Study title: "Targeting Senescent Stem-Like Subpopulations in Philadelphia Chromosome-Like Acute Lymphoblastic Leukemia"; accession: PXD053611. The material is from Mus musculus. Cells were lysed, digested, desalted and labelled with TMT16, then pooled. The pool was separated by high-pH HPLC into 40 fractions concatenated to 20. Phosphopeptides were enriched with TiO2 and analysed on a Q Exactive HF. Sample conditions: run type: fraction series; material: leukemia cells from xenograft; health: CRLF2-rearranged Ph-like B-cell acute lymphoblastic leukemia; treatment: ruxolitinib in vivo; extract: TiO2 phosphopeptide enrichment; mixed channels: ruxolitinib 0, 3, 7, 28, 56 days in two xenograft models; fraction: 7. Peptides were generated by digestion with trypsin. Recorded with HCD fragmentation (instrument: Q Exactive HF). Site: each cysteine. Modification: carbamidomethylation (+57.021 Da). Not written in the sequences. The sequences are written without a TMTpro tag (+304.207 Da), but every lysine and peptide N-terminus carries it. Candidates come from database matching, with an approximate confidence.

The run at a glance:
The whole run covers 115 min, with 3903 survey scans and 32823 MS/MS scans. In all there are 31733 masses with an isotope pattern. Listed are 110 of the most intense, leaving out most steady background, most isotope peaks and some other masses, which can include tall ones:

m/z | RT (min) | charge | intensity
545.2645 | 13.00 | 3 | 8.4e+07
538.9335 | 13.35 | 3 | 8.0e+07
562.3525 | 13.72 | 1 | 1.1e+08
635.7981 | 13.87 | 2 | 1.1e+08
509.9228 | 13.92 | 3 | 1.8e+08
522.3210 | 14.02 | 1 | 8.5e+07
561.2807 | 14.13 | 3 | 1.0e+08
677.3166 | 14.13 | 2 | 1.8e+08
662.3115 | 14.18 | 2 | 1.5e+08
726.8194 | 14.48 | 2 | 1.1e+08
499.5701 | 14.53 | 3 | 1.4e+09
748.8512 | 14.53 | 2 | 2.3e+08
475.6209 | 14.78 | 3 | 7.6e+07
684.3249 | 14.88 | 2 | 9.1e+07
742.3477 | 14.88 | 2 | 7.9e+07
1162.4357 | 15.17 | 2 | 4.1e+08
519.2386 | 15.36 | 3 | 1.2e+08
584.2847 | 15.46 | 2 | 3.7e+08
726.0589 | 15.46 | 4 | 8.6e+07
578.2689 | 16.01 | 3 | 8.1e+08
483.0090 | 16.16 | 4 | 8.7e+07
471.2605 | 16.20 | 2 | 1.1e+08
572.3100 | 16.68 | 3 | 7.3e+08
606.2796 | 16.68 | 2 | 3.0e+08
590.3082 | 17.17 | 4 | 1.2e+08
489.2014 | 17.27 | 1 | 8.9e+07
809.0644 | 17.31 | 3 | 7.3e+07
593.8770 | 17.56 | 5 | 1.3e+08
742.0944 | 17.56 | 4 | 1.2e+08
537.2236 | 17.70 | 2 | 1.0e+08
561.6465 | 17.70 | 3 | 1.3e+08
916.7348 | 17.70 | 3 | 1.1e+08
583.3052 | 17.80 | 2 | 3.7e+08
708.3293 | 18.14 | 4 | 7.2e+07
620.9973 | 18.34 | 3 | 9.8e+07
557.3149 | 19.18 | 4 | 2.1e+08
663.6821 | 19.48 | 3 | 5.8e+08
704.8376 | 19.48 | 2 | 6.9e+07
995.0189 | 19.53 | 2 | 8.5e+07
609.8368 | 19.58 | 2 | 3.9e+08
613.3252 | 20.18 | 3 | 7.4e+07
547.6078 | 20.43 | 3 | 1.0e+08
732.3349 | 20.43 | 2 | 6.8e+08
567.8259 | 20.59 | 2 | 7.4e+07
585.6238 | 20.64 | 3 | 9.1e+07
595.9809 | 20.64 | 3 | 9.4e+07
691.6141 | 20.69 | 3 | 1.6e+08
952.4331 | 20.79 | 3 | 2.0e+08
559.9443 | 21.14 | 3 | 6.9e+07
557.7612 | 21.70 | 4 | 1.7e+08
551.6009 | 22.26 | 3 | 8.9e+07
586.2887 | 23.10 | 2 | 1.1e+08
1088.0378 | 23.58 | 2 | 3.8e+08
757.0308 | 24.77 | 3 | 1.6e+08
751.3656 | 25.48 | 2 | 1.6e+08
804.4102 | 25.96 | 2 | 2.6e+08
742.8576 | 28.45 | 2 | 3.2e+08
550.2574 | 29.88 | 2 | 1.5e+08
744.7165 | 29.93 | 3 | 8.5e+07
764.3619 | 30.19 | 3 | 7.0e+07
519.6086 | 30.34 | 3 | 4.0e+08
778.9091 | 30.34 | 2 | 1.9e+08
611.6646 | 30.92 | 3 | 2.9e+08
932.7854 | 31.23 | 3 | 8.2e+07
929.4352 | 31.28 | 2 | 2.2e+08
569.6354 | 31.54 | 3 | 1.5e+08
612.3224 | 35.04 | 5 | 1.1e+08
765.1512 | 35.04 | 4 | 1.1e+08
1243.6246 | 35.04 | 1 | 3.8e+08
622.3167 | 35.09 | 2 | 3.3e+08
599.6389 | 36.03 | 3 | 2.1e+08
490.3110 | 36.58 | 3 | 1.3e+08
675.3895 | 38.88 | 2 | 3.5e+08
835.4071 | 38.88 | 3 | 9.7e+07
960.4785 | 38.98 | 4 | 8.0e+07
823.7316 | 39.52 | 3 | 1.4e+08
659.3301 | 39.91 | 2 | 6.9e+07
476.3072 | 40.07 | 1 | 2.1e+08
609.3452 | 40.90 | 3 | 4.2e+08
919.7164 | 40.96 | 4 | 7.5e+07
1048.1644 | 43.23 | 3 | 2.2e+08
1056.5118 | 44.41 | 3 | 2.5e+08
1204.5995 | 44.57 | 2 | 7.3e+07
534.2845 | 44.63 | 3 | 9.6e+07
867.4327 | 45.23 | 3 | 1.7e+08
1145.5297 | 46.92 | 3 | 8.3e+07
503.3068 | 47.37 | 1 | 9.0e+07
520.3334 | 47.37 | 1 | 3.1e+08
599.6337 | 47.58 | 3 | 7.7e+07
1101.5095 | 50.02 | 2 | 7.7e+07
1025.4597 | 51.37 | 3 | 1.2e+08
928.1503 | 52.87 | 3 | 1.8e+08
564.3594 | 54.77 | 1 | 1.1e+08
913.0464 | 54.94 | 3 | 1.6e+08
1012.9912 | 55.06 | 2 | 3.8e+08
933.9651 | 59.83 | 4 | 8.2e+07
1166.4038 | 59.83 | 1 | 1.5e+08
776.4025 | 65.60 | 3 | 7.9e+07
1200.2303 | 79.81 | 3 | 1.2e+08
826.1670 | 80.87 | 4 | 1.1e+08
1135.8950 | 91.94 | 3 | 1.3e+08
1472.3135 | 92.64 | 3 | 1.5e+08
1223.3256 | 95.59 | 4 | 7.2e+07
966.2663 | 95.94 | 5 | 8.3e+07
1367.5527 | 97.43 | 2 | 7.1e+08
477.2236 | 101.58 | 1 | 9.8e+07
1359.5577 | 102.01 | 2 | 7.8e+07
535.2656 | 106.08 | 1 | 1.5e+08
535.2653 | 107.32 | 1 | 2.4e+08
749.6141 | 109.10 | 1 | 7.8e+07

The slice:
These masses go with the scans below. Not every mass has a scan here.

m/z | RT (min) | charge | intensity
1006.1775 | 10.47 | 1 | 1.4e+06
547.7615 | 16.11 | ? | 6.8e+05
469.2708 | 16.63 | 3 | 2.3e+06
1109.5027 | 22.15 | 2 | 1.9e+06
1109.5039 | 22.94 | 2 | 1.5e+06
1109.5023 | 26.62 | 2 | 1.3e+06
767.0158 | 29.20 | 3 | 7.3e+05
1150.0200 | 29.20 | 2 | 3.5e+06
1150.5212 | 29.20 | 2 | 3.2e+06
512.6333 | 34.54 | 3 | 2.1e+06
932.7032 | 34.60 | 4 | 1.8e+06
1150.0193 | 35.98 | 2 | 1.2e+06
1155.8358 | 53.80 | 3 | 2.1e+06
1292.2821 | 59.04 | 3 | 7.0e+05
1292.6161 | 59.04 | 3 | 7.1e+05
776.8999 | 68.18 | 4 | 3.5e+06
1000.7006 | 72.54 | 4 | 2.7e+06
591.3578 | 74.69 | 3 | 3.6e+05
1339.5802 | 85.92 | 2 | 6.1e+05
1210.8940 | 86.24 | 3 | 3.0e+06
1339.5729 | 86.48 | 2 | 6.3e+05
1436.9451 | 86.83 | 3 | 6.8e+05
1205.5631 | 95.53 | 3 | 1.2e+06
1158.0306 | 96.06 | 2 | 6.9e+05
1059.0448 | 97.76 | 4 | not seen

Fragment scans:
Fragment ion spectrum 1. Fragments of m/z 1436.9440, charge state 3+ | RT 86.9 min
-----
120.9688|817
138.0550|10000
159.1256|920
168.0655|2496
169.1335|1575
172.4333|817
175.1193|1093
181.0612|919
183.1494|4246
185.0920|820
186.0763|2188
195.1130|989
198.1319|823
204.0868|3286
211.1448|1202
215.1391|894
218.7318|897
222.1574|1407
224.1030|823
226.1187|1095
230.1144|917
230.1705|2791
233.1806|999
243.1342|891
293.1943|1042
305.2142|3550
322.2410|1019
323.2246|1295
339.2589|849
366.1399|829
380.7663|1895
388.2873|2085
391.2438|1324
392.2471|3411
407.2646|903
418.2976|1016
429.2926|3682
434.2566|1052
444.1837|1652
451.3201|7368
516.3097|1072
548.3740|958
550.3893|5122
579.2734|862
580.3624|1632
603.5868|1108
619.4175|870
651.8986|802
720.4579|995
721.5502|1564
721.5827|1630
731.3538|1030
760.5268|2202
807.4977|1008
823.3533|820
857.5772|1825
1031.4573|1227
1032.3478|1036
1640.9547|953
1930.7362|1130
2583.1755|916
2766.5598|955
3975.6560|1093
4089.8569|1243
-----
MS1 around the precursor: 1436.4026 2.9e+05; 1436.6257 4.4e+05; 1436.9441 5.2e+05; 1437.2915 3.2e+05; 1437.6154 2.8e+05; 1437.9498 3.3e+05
Fragment assignments: no assignments
Call: unknown

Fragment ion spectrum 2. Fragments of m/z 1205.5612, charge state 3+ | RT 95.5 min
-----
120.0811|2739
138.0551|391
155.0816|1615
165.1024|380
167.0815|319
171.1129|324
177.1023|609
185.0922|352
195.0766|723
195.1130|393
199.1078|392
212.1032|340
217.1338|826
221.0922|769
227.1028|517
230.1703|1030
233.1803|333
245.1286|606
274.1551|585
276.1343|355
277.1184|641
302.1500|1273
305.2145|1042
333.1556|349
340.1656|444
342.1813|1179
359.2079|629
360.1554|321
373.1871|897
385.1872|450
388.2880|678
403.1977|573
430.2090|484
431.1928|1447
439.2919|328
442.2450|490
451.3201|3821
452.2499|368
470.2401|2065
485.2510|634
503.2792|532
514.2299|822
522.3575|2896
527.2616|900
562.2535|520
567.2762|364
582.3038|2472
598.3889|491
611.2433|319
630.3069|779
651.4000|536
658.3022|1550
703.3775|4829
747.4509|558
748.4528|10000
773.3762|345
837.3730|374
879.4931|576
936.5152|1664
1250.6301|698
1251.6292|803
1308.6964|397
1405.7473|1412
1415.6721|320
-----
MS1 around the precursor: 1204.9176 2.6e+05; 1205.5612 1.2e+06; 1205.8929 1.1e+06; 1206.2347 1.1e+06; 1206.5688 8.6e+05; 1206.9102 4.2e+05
Fragment assignments:
  120.08 immonium F
  155.08 PG internal
  171.11 GI internal
  195.11 PP internal
  199.11 TP internal
  212.10 NP internal
  217.13 PF-CO internal
  227.10 PE internal
  245.13 PF internal
  276.13 FQ internal
  277.12 FE internal
  302.15 PGF internal
  305.21 whole tag
  333.16 FQG internal
  342.18 PPF internal
  373.19 PFQ internal
  430.21 PFQG internal
  431.19 PGFE internal
  451.32 y1
  452.25 b1
  470.24 PPFQ internal
  503.28 b2-CH4SO
  522.36 y2
  527.26 PPFQG internal
  567.28 b2
  651.40 y3
  658.30 PPFQGM internal
  703.38 y10^2
  748.45 y4
  837.37 b5-H3PO4
  879.49 y5
  936.52 y6
  1308.70 y9
  1405.75 y10
Call: M[+15.9949]DS[+79.9663]SNTQGIENPGFETTPPFQGMPEAK
Confidence in the match: less likely, 35%
Also possible: M[+15.9949]DSS[+79.9663]NTQGIENPGFETTPPFQGMPEAK - less likely, 35%; M[+15.9949]DSSNT[+79.9663]QGIENPGFETTPPFQGMPEAK - less likely, 20%
The peaks do not settle the modification site.

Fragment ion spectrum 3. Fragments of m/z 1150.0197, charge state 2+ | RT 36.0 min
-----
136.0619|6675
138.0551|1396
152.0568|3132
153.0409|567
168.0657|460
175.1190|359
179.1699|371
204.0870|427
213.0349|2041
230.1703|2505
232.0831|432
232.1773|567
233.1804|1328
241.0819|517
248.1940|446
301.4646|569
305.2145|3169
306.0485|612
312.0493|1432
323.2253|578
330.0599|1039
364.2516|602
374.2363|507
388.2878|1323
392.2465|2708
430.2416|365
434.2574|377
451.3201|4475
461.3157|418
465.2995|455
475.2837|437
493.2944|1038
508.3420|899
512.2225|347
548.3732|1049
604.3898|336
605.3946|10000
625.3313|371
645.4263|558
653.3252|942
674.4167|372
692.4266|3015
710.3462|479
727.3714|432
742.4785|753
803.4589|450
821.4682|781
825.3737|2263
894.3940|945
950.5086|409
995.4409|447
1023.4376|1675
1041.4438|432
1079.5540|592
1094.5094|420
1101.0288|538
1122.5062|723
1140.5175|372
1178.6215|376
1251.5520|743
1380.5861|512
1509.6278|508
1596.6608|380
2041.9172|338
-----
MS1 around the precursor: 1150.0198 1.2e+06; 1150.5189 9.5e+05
Fragment assignments:
  305.21 whole tag
  364.25 a1
  392.25 b1
  451.32 y1
  465.30 a2
  475.28 b2-H2O
  493.29 b2
  508.34 y2
  605.39 y3
  625.33 a3
  653.33 b3
  674.42 y4-H2O
  692.43 y4
  710.35 b4
  803.46 y5-H2O
  821.47 y5
  825.37 b5
  894.39 b6-H3PO4
  950.51 y6
  1023.44 b7-H3PO4
  1079.55 y7
  1101.03 p-H3PO4^2
  1122.51 b8-H3PO4
  1178.62 y8
  1251.55 b9-H3PO4
  1380.59 b10-H3PO4
  1509.63 b11-H3PO4
  1596.66 b12-H3PO4
Call: STCGDS[+79.9663]EVEEESPGK
Confidence in the match: almost certain, 99%

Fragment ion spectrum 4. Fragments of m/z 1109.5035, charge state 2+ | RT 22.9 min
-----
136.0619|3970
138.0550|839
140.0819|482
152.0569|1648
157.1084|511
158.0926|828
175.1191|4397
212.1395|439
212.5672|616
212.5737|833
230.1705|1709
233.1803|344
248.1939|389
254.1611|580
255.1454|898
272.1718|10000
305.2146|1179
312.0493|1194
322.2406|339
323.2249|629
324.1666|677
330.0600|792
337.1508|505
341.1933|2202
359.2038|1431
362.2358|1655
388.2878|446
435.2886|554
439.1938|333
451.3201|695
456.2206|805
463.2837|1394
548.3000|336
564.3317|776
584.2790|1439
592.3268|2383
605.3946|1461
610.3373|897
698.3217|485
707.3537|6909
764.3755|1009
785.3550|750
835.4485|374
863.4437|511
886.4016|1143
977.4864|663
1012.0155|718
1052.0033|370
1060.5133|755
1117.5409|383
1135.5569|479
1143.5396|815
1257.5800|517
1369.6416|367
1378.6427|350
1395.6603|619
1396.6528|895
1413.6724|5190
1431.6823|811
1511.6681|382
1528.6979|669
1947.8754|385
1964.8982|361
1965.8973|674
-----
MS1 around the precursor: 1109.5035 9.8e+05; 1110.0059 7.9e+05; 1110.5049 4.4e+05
Fragment assignments:
  157.11 y1-H2O
  158.09 y1-NH3
  175.12 y1
  254.16 y2-H2O
  255.15 y2-NH3
  272.17 y2
  305.21 whole tag
  341.19 y3-H3PO4
  362.24 b1
  435.29 a2
  456.22 y4-H3PO4
  463.28 b2
  564.33 a3
  584.28 y6-H3PO4
  592.33 b3
  698.32 y7-H3PO4
  785.36 y8-H3PO4
  886.40 y9-H3PO4
  1117.54 b9-NH3
  1143.54 y12-H3PO4
  1257.58 y13-H3PO4
  1413.67 y15-H3PO4
Call: GTENGVNGTVTSNGADS[+79.9663]PR as its M+1 isotope
Confidence in the match: more likely than not, 70%

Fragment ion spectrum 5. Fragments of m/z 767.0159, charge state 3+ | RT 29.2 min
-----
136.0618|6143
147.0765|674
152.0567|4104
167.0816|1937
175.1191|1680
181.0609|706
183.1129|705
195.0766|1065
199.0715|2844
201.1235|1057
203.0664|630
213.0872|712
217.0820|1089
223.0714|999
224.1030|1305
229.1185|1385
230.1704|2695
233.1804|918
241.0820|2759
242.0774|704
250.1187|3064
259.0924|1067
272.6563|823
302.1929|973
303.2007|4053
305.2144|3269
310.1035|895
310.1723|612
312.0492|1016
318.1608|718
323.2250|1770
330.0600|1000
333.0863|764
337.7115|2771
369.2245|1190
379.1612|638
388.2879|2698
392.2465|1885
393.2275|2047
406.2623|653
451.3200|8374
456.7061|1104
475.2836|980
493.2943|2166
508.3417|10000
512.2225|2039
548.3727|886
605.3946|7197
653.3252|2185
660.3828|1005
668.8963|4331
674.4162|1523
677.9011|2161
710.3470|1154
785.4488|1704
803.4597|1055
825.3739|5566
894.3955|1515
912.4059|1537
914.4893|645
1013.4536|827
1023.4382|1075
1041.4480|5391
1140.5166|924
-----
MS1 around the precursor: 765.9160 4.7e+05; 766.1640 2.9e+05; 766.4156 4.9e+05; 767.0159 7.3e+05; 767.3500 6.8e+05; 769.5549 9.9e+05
The same neutral mass as scan 3, in a different charge state, but 7 min earlier. A modification may sit on another residue here, which would move the fragments between the two sites. The peaks in common include scan 3's b1, b2, b3, b4, b5, y1, y2 and y3.
Fragment assignments:
  199.07 SE-H2O internal
  201.12 EV-CO internal
  203.07 DS internal
  217.08 SE internal
  229.12 EV internal
  241.08 EE-H2O internal
  259.09 EE internal
  303.20 y3^2
  305.21 whole tag
  333.09 CGD internal
  337.71 y4-H3PO4^2
  392.25 b1
  451.32 y1
  475.28 b2-H2O
  493.29 b2
  508.34 y2
  605.39 y3
  653.33 b3
  674.42 y4-H3PO4
  710.35 b4
  803.46 y5-H3PO4
  825.37 b5
  894.40 b6-H2O
  912.41 b6
  1013.45 y6-NH3
  1023.44 b7-H2O
  1041.45 b7
  1140.52 b8
Call: STCGDSEVEEES[+79.9663]PGK
Confidence in the match: almost certain, 99%

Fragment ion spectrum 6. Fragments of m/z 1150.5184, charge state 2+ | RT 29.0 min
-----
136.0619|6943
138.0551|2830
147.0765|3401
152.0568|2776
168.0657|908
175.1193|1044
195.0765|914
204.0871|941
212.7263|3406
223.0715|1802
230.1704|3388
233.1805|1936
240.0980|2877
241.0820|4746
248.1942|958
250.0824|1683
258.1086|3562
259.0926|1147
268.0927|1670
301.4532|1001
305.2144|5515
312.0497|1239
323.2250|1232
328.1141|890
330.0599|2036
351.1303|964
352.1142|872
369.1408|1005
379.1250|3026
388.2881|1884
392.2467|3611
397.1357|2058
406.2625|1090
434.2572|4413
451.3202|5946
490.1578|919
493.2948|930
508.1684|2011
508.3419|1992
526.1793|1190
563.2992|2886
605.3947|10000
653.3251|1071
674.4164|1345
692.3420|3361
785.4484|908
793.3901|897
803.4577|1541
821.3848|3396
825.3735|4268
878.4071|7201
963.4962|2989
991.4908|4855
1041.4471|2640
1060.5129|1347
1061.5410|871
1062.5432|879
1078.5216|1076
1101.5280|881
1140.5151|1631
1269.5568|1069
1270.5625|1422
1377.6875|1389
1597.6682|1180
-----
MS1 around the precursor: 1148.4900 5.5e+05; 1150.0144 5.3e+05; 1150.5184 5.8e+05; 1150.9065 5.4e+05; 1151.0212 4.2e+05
Fragment assignments:
  305.21 whole tag
  392.25 b1
  451.32 y1
  493.29 b2
  508.34 y2
  605.39 y3
  653.33 b3
  674.42 y4-H3PO4
  692.34 b4-H2O
  803.46 y5-H3PO4
  825.37 b5
  1041.45 b7
  1061.54 y7-H3PO4
  1062.54 y7-H3PO4 iso1
  1140.52 b8
  1269.56 b9
  1270.56 b9 iso1
Call: STCGDSEVEEES[+79.9663]PGK as its M+1 isotope
Confidence in the match: almost certain, 99%

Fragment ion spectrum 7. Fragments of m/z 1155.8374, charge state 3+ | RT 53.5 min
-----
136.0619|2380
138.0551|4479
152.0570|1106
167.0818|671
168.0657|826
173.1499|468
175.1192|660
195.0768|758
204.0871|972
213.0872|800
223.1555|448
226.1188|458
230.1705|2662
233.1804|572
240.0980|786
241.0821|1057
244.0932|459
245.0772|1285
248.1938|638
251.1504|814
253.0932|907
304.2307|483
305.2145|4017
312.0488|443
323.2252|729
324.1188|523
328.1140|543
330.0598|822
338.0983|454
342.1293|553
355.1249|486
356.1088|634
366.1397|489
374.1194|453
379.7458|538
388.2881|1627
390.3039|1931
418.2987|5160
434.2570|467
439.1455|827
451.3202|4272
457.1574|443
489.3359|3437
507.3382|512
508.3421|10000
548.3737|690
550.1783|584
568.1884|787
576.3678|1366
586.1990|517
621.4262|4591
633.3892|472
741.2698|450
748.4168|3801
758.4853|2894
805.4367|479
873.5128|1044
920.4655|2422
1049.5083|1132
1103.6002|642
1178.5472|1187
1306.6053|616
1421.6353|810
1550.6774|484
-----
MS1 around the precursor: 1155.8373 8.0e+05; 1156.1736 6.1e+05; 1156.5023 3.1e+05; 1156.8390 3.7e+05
Fragment assignments:
  223.16 HL-CO internal
  244.09 QD internal
  245.08 DE internal
  251.15 HL internal
  253.09 DH internal
  305.21 whole tag
  356.11 DEE-H2O internal
  374.12 DEE internal
  379.75 y4^2
  390.30 a1
  418.30 b1
  451.32 y1
  489.34 b2
  508.34 y2
  548.37 a3
  576.37 b3
  621.43 y3
  633.39 b4
  748.42 b5
  758.49 y4
  805.44 b6
  873.51 y5
  920.47 b7
  1049.51 b8
  1103.60 y7
  1178.55 b9
  1306.61 b10
  1421.64 b11
  1550.68 b12
Call: LASGDGDEEQDEET[+79.9663]EDEETEDHLGK
Confidence in the match: highly likely, 95%
Also possible: LASGDGDEEQDEETEDEET[+79.9663]EDHLGK - less likely, 5%
The peaks do not settle the modification site.

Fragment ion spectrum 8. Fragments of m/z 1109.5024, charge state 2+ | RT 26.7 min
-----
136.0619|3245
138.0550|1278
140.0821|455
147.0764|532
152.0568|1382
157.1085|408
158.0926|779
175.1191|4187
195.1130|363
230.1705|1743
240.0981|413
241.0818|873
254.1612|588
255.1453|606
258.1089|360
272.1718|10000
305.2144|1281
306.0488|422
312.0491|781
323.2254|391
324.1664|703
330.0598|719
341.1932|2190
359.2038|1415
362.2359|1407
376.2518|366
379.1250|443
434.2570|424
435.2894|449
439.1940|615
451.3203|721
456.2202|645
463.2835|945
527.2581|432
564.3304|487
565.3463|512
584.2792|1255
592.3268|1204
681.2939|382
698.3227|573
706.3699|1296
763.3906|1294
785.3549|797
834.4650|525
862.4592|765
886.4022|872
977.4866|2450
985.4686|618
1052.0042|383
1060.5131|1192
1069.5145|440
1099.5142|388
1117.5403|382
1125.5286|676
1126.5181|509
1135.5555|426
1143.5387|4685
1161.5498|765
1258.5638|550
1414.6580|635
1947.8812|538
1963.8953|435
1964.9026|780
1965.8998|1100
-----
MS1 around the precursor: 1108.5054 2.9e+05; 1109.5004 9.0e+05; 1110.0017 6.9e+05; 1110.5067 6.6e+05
Fragment assignments:
  157.11 y1-H2O
  158.09 y1-NH3
  175.12 y1
  254.16 y2-H2O
  255.15 y2-NH3
  272.17 y2
  305.21 whole tag
  341.19 y3-H2O
  359.20 y3
  362.24 b1
  435.29 a2
  456.22 y4-H2O
  463.28 b2
  527.26 y5-H2O
  564.33 a3
  584.28 y6-H2O
  592.33 b3
  698.32 y7-H2O
  706.37 b4
  763.39 b5
  785.35 y8-H2O
  834.47 a6
  862.46 b6
  886.40 y9-H2O
  977.49 b7
  985.47 y10-H2O
  1060.51 p-H3PO4^2
  1117.54 b9-H3PO4
  1143.54 y12-H3PO4
  1258.56 y13-H3PO4
  1414.66 y15-H3PO4
Call: GTENGVN[+0.9840]GT[+79.9663]VTSNGADSPR
Confidence in the match: highly likely, 85%
Also possible: GTENGVNGTVTSNGADS[+79.9663]PR as its M+1 isotope - less likely, 5%

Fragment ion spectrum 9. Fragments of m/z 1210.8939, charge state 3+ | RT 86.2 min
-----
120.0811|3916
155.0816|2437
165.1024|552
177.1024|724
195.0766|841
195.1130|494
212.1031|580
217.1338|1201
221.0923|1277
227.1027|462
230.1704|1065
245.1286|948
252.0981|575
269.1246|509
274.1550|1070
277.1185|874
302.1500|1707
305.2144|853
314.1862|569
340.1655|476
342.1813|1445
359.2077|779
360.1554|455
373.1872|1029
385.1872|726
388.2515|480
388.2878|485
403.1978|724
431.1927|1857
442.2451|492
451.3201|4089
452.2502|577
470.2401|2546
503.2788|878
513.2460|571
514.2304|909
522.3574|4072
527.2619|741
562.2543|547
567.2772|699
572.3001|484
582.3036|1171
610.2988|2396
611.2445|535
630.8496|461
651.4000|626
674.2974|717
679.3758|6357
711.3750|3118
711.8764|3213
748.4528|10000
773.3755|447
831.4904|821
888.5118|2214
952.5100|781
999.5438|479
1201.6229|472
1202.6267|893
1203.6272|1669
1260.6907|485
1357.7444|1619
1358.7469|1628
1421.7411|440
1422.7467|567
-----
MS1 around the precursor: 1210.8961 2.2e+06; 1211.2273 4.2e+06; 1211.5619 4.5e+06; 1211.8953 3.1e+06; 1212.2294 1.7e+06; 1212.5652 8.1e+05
Fragment assignments:
  120.08 immonium F
  269.12 NPG internal
  302.15 PGF internal
  305.21 whole tag
  342.18 PPF internal
  373.19 PFQ internal
  431.19 PGFE internal
  451.32 y1
  452.25 b1
  470.24 PPFQ internal
  503.28 b2-CH4SO
  522.36 y2
  527.26 PPFQG internal
  567.28 b2
  651.40 y3
  674.30 PPFQGM[+15.9949] internal
  679.38 y10-CH4SO^2
  711.38 y10^2
  711.88 y10^2 iso1
  748.45 y4
  831.49 y5-CH4SO
  888.51 y6-CH4SO
  952.51 y6
  1260.69 y9-CH4SO
  1357.74 y10-CH4SO
  1358.75 y10-CH4SO iso1
  1421.74 y10
  1422.75 y10 iso1
Call: M[+15.9949]DSS[+79.9663]NTQGIENPGFETTPPFQGM[+15.9949]PEAK
Confidence in the match: less likely, 35%
Also possible: M[+15.9949]DS[+79.9663]SNTQGIENPGFETTPPFQGM[+15.9949]PEAK - less likely, 35%; M[+15.9949]DSSNT[+79.9663]QGIENPGFETTPPFQGM[+15.9949]PEAK - less likely, 20%
The peaks do not settle the modification site.

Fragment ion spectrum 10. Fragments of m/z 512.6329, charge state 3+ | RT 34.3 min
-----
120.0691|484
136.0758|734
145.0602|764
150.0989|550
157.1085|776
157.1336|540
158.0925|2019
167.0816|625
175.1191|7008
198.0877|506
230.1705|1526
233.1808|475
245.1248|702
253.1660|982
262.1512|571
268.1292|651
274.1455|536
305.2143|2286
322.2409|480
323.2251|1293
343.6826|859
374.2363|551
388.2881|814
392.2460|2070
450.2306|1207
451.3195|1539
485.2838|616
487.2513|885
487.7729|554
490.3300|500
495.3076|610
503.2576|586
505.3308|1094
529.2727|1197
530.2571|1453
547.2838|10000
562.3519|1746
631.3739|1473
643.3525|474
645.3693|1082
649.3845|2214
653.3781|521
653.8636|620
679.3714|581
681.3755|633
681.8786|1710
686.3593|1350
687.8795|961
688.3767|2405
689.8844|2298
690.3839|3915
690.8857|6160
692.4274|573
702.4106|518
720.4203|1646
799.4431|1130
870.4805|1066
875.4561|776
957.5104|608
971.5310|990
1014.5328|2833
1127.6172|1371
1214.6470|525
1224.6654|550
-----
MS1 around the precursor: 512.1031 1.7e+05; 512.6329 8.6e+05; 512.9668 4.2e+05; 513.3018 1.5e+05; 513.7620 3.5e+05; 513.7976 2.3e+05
Fragment assignments:
  157.11 y1-H2O
  158.09 y1-NH3
  175.12 y1
  245.12 y2-NH3
  262.15 y2
  305.21 whole tag
  392.25 b1
  487.77 y5^2
  505.33 b2
  562.35 b3
  957.51 y5-NH3
  1014.53 y6-NH3
  1127.62 y7-NH3
Call: SLGLKS[+79.9663]SR
Confidence in the match: highly likely, 95%

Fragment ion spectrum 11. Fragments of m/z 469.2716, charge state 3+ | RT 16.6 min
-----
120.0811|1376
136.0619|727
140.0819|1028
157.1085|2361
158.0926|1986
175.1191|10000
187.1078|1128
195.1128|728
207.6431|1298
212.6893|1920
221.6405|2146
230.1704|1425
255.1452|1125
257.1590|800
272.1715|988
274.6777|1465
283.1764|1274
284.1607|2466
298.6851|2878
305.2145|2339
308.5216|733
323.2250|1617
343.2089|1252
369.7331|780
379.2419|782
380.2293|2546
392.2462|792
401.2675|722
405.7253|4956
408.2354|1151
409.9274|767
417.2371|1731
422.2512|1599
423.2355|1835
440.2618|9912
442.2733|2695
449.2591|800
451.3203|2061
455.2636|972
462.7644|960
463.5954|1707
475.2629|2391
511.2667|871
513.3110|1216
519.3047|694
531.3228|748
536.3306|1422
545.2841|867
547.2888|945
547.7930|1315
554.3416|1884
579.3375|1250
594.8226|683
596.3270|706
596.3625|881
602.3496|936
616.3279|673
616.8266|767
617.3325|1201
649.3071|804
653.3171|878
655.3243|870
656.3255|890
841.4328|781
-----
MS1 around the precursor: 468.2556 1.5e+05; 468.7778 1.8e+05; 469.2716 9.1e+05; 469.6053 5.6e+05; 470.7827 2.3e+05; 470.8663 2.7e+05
Fragment assignments:
  120.08 immonium F
  157.11 y1-H2O
  158.09 y1-NH3
  175.12 y1
  195.11 PP internal
  274.68 b2^2
  298.69 y5^2
  305.21 whole tag
  343.21 y3
  392.25 b1
  405.73 b4^2
  422.25 y4-H2O
  423.24 y4-NH3
  440.26 y4
  463.60 p-NH3^3
  475.26 b5-NH3^2
  531.32 b2-NH3
  579.34 y5-NH3
  596.36 y5
  841.43 y7-NH3
Call: SRFDRPPAR
Confidence in the match: almost certain, 99%

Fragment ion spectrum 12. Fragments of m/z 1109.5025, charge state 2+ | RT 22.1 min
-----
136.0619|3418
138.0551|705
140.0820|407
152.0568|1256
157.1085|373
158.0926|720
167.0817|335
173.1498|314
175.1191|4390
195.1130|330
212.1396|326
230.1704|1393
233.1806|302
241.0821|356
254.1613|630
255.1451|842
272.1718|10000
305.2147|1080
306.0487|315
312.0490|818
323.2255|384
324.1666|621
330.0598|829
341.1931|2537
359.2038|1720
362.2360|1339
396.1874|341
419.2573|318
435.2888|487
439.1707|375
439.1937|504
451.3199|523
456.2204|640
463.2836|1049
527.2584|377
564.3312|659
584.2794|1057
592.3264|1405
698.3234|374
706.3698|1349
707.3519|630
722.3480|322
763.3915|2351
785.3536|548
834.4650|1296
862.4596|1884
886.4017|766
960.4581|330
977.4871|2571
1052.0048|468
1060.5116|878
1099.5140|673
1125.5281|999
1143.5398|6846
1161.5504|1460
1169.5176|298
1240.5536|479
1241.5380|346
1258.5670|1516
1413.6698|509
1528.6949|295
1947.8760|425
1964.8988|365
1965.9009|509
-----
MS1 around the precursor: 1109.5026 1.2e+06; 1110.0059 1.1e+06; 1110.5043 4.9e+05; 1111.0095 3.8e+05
Same precursor as scan 8, but 5 min earlier. A modification may sit on another residue here, which would move the fragments between the two sites. Recurring here: scan 8's b2, b3, b4, b5, b6, b7, y1 and y2.
Fragment assignments:
  157.11 y1-H2O
  158.09 y1-NH3
  175.12 y1
  254.16 y2-H2O
  255.15 y2-NH3
  272.17 y2
  305.21 whole tag
  341.19 y3-H3PO4
  362.24 b1
  435.29 a2
  439.17 y3
  456.22 y4-H3PO4
  463.28 b2
  527.26 y5-H3PO4
  564.33 a3
  584.28 y6-H3PO4
  592.33 b3
  698.32 y7-H3PO4
  706.37 b4
  763.39 b5
  785.35 y8-H3PO4
  834.47 a6
  862.46 b6
  886.40 y9-H3PO4
  960.46 b7-NH3
  977.49 b7
  1060.51 p-H3PO4^2
  1143.54 y12-H3PO4
  1258.57 y13-H3PO4
  1528.69 y16-H3PO4
Call: GTENGVN[+0.9840]GTVTSNGADS[+79.9663]PR
Confidence in the match: highly likely, 90%

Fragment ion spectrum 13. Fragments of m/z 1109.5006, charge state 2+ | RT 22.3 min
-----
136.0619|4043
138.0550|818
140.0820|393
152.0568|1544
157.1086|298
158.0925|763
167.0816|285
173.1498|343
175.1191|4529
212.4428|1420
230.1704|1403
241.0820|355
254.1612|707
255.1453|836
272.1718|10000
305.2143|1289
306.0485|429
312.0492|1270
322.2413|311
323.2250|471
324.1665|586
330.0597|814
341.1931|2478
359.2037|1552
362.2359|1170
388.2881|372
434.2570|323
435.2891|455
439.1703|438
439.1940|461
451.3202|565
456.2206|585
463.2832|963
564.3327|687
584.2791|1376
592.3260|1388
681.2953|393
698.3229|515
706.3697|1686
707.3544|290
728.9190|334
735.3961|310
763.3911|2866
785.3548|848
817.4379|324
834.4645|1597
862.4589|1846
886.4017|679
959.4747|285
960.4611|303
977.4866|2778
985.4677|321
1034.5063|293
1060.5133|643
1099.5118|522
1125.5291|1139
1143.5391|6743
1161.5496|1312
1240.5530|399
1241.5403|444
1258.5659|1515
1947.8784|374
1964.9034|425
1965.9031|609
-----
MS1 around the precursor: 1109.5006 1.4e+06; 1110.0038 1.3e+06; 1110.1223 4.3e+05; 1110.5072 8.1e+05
Same precursor as scan 8, but 4 min earlier. Shared peaks include that scan's b3, b4, b5, b6, b7, y1, y2 and y3.
Fragment assignments:
  157.11 y1-H2O
  158.09 y1-NH3
  175.12 y1
  254.16 y2-H2O
  255.15 y2-NH3
  272.17 y2
  305.21 whole tag
  341.19 y3-H2O
  359.20 y3
  362.24 b1
  435.29 a2
  456.22 y4-H2O
  463.28 b2
  564.33 a3
  584.28 y6-H2O
  592.33 b3
  698.32 y7-H2O
  706.37 b4
  735.40 a5
  763.39 b5
  785.35 y8-H2O
  834.46 a6
  862.46 b6
  886.40 y9-H2O
  959.47 b7-H2O
  960.46 b7-NH3
  977.49 b7
  985.47 y10-H2O
  1034.51 b8
  1060.51 p-H3PO4^2
  1143.54 y12-H3PO4
  1258.57 y13-H3PO4
Call: GTENGVN[+0.9840]GT[+79.9663]VTSNGADSPR
Confidence in the match: highly likely, 85%

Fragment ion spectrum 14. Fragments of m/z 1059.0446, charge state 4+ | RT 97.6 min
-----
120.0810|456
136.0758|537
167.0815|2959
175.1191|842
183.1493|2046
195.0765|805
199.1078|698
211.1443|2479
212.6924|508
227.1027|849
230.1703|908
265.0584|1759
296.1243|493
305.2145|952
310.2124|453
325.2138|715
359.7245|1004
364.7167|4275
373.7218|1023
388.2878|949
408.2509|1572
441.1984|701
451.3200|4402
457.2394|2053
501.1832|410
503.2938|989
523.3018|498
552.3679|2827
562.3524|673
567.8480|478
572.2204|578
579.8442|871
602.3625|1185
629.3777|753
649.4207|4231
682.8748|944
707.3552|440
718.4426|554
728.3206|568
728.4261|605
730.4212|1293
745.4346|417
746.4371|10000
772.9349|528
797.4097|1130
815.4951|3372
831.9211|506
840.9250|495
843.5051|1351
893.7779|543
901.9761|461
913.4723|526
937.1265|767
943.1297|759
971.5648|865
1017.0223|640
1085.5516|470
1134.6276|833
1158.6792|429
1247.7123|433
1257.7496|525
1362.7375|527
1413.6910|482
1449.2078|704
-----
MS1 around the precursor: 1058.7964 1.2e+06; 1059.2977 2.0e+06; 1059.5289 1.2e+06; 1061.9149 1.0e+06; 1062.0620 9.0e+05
Fragment assignments:
  305.21 whole tag
  310.21 PLV internal
  325.21 y3^2
  359.72 y4-H3PO4^2
  408.25 y5-H3PO4^2
  451.32 y1
  457.24 y5^2
  523.30 b6^2
  552.37 y2
  579.84 b7^2
  629.38 b8^2
  649.42 y3
  718.44 y4-H3PO4
  772.93 b11^2
  815.50 y5-H3PO4
  901.98 b13^2
  913.47 y5
  1017.02 b15^2
  1085.55 b16^2
  1158.68 b7
  1257.75 b8
  1413.69 b23^2
  1449.21 b24^2
Call: ERVQEVLVSAEEETEHPGNSATEALPLVPS[+79.9663]PTK as its M+1 isotope
Confidence in the match: highly likely, 85%

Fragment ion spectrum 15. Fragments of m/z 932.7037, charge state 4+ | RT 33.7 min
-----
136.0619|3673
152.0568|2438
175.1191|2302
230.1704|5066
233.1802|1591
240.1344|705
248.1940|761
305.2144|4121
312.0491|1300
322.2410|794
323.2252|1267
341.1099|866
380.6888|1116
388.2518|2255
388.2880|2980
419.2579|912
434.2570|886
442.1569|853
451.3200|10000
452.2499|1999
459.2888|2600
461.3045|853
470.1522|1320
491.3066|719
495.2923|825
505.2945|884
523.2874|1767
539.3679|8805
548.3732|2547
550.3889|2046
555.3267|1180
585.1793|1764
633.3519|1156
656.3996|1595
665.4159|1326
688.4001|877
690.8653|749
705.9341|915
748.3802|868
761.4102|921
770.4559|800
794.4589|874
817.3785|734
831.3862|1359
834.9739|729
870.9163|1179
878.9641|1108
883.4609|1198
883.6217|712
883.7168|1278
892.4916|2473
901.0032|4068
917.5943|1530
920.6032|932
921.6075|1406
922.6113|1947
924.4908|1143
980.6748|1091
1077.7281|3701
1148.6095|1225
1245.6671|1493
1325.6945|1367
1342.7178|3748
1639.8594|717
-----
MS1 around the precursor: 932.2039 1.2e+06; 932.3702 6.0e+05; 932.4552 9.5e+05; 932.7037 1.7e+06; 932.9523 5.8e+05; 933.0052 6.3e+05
Fragment assignments:
  305.21 whole tag
  419.26 b1
  451.32 y1
  924.49 b10-NH3^2
Call: NHRYKMHTSTGGGFCDCGDTEAWK
Confidence in the match: less likely, 25%
Also possible: ARLHGGFDSDCSEDGEALNGEPELDLTSK - less likely, 20%
The evidence is split between these peptides.

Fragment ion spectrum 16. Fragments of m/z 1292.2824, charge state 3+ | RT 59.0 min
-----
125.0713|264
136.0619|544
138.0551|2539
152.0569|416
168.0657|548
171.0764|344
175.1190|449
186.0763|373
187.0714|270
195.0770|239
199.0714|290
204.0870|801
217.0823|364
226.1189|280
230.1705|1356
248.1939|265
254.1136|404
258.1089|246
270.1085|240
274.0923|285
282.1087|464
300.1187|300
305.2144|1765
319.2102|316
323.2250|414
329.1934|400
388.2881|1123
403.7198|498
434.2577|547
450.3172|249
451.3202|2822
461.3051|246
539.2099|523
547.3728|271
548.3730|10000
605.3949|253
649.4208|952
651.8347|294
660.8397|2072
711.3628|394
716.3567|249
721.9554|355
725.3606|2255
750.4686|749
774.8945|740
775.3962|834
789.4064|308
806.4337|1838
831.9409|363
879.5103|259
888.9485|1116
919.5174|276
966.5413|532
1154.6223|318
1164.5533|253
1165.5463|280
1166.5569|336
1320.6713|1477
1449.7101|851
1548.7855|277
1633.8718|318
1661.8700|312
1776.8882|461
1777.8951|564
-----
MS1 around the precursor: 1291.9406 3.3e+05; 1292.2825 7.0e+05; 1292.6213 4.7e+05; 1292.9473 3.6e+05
Fragment assignments:
  187.07 GE internal
  199.07 TD-H2O internal
  217.08 TD internal
  258.11 EAG internal
  305.21 whole tag
  403.72 b4^2
  434.26 b1
  451.32 y1
  548.37 y2
  649.42 y3
  651.83 b9-H2O^2
  660.84 b9^2
  716.36 b10-H2O^2
  725.36 b10^2
  750.47 y4
  774.89 b11^2
  775.40 b11^2 iso1
  789.41 b4-NH3
  806.43 b4
  879.51 y5
  888.95 b13^2
  919.52 b5
  966.54 y6
  1154.62 y8
  1320.67 b9
  1449.71 b10
  1548.79 b11
  1633.87 a12
  1661.87 b12
  1776.89 b13
  1777.90 b13 iso1
Call: ERTDLTQGDEVIDTTSEAGETS[+79.9663]STSETTPK as its M+1 isotope
Confidence in the match: less likely, 30%
Also possible: ERTDLTQGDEVIDTTS[+79.9663]EAGETSSTSETTPK as its M+1 isotope - less likely, 20%; ERTDLTQGDEVIDTTSEAGET[+79.9663]SSTSETTPK as its M+1 isotope - less likely, 15%; ERTDLTQGDEVIDTT[+79.9663]SEAGETSSTSETTPK as its M+1 isotope - less likely, 10%
The peaks do not settle the modification site.

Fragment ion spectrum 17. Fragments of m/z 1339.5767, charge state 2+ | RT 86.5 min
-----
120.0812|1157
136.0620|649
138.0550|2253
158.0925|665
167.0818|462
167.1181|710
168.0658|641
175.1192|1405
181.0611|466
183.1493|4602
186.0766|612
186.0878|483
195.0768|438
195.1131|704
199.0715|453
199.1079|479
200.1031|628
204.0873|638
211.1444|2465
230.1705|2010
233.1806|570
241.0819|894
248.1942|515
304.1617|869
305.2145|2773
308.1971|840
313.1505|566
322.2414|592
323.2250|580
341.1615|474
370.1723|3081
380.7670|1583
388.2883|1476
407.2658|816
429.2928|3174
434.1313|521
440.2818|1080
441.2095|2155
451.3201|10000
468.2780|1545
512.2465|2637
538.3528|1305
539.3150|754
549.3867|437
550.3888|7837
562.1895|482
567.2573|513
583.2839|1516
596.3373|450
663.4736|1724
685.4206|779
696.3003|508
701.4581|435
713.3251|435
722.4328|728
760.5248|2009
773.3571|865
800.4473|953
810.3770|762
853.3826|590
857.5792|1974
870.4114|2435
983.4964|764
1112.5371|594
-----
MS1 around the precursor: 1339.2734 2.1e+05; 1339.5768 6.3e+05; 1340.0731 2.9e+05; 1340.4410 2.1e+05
Fragment assignments:
  158.09 y1-NH3
  175.12 y1
  304.16 y2
  305.21 whole tag
  440.28 a1
  468.28 b1
  539.32 b2
  596.34 b3
  713.33 y12-H2O^2
  773.36 y6
  853.38 y7-NH3
  870.41 y7
  983.50 y8
  1112.54 y9
Call: YAGLDDT[+79.9663]DSEDELPPGWEER
Confidence in the match: about even, 50%
Also possible: YAGLDDTDS[+79.9663]EDELPPGWEER - about even, 40%
The peaks do not settle the modification site.

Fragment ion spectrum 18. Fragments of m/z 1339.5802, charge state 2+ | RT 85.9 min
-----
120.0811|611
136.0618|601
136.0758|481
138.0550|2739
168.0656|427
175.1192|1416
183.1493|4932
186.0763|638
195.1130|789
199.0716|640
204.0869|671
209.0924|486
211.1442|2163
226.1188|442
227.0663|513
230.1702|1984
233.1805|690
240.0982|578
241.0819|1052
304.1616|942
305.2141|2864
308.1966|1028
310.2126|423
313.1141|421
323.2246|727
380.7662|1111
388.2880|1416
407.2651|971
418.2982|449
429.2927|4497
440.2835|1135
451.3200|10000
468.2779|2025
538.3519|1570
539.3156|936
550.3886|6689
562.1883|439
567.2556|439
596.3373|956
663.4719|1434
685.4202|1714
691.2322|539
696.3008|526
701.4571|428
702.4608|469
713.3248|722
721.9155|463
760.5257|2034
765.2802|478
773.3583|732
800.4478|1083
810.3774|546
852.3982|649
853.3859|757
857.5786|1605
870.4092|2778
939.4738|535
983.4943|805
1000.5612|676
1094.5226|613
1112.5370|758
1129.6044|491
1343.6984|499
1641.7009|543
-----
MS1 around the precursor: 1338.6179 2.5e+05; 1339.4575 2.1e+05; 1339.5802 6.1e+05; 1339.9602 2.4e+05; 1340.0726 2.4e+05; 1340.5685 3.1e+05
Fragment assignments:
  136.08 immonium Y
  175.12 y1
  304.16 y2
  305.21 whole tag
  308.20 LPP internal
  440.28 a1
  468.28 b1
  539.32 b2
  567.26 PPGWE internal
  596.34 b3
  696.30 PPGWEE internal
  713.32 y12-H3PO4^2
  773.36 y6
  852.40 y7-H2O
  853.39 y7-NH3
  870.41 y7
  939.47 b6
  983.49 y8
  1094.52 y9-H2O
  1112.54 y9
  1641.70 y14-H3PO4
Call: YAGLDDTDS[+79.9663]EDELPPGWEER
Confidence in the match: about even, 50%
Also possible: YAGLDDT[+79.9663]DSEDELPPGWEER - about even, 50%
The peaks do not settle the modification site.

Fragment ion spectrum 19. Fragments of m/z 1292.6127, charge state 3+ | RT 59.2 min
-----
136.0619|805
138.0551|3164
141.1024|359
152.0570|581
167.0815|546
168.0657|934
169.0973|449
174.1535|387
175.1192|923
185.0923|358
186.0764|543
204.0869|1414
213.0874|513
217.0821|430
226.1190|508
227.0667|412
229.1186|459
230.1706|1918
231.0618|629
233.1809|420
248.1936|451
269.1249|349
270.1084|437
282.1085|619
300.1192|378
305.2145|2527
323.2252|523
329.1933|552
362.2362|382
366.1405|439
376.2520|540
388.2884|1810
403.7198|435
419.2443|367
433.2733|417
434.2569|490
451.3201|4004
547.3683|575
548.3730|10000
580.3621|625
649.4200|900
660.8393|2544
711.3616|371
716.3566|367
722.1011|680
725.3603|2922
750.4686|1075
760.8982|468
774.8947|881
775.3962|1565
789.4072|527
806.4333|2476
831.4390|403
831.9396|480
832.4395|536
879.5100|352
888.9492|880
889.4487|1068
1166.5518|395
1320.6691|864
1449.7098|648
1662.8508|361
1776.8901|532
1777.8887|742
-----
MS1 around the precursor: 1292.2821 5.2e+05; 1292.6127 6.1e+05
Fragment assignments:
  217.08 TD internal
  229.12 DL internal
  305.21 whole tag
  403.72 b4^2
  434.26 b1
  451.32 y1
  548.37 y2
  649.42 y3
  660.84 b9^2
  716.36 b10-H2O^2
  725.36 b10^2
  750.47 y4
  774.89 b11^2
  775.40 b11^2 iso1
  789.41 b4-NH3
  806.43 b4
  831.44 b12^2
  831.94 b12^2 iso1
  832.44 b12^2 iso2
  879.51 y5
  888.95 b13^2
  889.45 b13^2 iso1
  1320.67 b9
  1449.71 b10
  1776.89 b13
  1777.89 b13 iso1
Call: ERTDLTQGDEVIDTTSEAGETSS[+79.9663]TSETTPK as its M+2 isotope
Confidence in the match: less likely, 15%
Also possible: ERTDLTQGDEVIDTTSEAGETSSTS[+79.9663]ETTPK as its M+2 isotope - less likely, 15%; ERTDLTQGDEVIDTTSEAGETS[+79.9663]STSETTPK as its M+2 isotope - less likely, 15%; ERTDLTQGDEVIDTTS[+79.9663]EAGETSSTSETTPK as its M+2 isotope - less likely, 10%
The peaks do not settle the modification site.

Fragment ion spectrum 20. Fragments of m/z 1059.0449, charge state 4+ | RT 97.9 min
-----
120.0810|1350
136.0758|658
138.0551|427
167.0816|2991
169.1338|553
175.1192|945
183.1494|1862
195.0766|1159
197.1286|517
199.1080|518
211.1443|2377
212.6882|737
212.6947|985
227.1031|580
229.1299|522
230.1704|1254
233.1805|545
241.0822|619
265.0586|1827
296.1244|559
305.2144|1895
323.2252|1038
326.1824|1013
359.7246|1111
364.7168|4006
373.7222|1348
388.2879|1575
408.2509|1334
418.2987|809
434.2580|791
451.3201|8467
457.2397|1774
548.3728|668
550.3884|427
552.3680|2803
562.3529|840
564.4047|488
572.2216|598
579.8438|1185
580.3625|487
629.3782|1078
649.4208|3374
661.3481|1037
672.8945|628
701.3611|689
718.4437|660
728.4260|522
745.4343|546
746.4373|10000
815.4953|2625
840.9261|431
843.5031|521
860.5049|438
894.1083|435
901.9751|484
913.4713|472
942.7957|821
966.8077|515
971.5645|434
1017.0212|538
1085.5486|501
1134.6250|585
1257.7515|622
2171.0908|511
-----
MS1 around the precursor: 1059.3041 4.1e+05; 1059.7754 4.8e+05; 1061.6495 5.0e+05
Fragment assignments:
  305.21 whole tag
  359.72 y4-H3PO4^2
  408.25 y5-H3PO4^2
  434.26 b1
  451.32 y1
  457.24 y5^2
  552.37 y2
  579.84 b7^2
  629.38 b8^2
  649.42 y3
  672.89 b9^2
  718.44 y4-H3PO4
  815.50 y5-H3PO4
  901.98 b13^2
  913.47 y5
  942.80 b23^3
  1017.02 b15^2
  1085.55 b16^2
  1257.75 b8
Call: ERVQEVLVSAEEETEHPGNSATEALPLVPS[+79.9663]PTK as its M+1 isotope
Confidence in the match: about even, 45%
Also possible: ERVQEVLVSAEEETEHPGN[+0.9840]SATEALPLVPS[+79.9663]PTK - about even, 45%
A deamidated peptide is hard to tell from a heavier isotope of the unmodified one.

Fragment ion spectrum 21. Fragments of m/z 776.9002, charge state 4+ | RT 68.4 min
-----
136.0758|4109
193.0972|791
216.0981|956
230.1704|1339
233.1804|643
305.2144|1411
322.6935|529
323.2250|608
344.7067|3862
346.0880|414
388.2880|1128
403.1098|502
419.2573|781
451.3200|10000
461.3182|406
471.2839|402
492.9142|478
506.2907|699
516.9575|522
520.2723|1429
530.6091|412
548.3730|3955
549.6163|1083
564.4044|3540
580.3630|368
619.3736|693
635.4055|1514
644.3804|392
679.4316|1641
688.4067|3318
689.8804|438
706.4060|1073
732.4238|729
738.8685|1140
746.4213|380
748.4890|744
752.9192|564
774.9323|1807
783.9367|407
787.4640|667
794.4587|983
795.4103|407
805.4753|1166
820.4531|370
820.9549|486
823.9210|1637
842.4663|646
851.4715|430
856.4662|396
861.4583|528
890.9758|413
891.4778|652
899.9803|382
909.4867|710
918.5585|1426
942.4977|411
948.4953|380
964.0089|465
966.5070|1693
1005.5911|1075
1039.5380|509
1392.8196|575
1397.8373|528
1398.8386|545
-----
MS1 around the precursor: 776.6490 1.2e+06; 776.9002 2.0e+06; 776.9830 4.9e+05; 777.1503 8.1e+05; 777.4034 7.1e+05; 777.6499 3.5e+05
Fragment assignments:
  136.08 immonium Y
  216.10 SQ internal
  305.21 whole tag
  344.71 b4-H3PO4^2
  346.09 DDD internal
  403.11 GDDD internal
  451.32 y1
  461.32 b1
  471.28 b6-H3PO4^2
  492.91 b11^3
  520.27 b6^2
  530.61 b12^3
  549.62 b13^3
  564.40 y2
  679.43 y3
  688.41 b4-H3PO4
  689.88 b11-H3PO4^2
  738.87 b11^2
  746.42 b12-H3PO4^2
  774.93 b13-H3PO4^2
  794.46 y4
  795.41 b12^2
  823.92 b13^2
  856.47 b14-H3PO4^2
  891.48 y5-H2O
  899.98 b15-H3PO4^2
  909.49 y5
  948.50 y6-H2O
  964.01 b16-H3PO4^2
  966.51 y6
  1039.54 b6
Call: RGTS[+79.9663]PRPPEGGLGYSQLGDDDLK as its M+1 isotope
Confidence in the match: almost certain, 98%

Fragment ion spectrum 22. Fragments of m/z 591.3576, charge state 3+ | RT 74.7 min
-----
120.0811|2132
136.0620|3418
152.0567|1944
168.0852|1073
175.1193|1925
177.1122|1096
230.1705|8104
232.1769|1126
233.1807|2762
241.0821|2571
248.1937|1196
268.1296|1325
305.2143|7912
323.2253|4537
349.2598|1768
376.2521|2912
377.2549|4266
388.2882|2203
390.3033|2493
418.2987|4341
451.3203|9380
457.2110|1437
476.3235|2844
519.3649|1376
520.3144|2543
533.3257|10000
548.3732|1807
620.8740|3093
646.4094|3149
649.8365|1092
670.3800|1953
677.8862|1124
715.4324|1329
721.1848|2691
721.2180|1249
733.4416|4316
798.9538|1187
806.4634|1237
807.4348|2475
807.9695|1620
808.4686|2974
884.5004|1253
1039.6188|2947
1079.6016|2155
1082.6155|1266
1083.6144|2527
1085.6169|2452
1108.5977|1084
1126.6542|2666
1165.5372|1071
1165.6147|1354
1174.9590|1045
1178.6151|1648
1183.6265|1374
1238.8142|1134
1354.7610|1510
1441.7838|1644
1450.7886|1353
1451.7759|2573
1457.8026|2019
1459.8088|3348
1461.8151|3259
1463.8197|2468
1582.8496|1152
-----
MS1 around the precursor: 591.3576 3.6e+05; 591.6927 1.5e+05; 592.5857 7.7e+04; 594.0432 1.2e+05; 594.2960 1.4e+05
Fragment assignments:
  120.08 immonium F
  305.21 whole tag
  390.30 a1
  418.30 b1
  451.32 y1
  520.31 y6^2
  533.33 b2
  646.41 b3
  677.89 y9^2
  715.43 b4-H2O
  733.44 b4
  1039.62 y6
  1126.65 y7
  1354.76 y9
Call: IDISPSTFRK
Confidence in the match: highly likely, 95%

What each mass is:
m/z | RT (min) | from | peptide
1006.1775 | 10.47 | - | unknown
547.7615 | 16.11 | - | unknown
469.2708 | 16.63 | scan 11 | SRFDRPPAR
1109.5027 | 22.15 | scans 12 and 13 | GTENGVN[+0.9840]GTVTSNGADS[+79.9663]PR
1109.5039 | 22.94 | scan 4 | GTENGVNGTVTSNGADS[+79.9663]PR as its M+1 isotope (uncertain)
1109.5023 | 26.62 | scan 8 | GTENGVN[+0.9840]GT[+79.9663]VTSNGADSPR (modification uncertain)
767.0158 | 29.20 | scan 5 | STCGDSEVEEES[+79.9663]PGK
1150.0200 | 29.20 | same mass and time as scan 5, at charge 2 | STCGDSEVEEES[+79.9663]PGK
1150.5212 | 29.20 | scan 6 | STCGDSEVEEES[+79.9663]PGK as its M+1 isotope
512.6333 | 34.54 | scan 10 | SLGLKS[+79.9663]SR
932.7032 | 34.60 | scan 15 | NHRYKMHTSTGGGFCDCGDTEAWK (only a guess)
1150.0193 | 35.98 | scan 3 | STCGDS[+79.9663]EVEEESPGK
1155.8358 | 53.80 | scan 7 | LASGDGDEEQDEET[+79.9663]EDEETEDHLGK (site uncertain)
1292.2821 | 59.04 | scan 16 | ERTDLTQGDEVIDTTSEAGETS[+79.9663]STSETTPK as its M+1 isotope (site uncertain)
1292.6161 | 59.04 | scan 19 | ERTDLTQGDEVIDTTSEAGETSS[+79.9663]TSETTPK as its M+2 isotope (only a guess)
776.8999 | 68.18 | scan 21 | RGTS[+79.9663]PRPPEGGLGYSQLGDDDLK as its M+1 isotope
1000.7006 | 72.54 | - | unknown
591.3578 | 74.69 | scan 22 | IDISPSTFRK
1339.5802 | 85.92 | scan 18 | YAGLDDTDS[+79.9663]EDELPPGWEER (site uncertain)
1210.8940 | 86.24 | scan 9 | M[+15.9949]DSS[+79.9663]NTQGIENPGFETTPPFQGM[+15.9949]PEAK (site uncertain)
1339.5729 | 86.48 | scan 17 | YAGLDDT[+79.9663]DSEDELPPGWEER (site uncertain)
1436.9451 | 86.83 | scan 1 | unknown
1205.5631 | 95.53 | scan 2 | M[+15.9949]DS[+79.9663]SNTQGIENPGFETTPPFQGMPEAK (site uncertain)
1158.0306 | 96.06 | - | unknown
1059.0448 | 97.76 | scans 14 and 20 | ERVQEVLVSAEEETEHPGNSATEALPLVPS[+79.9663]PTK as its M+1 isotope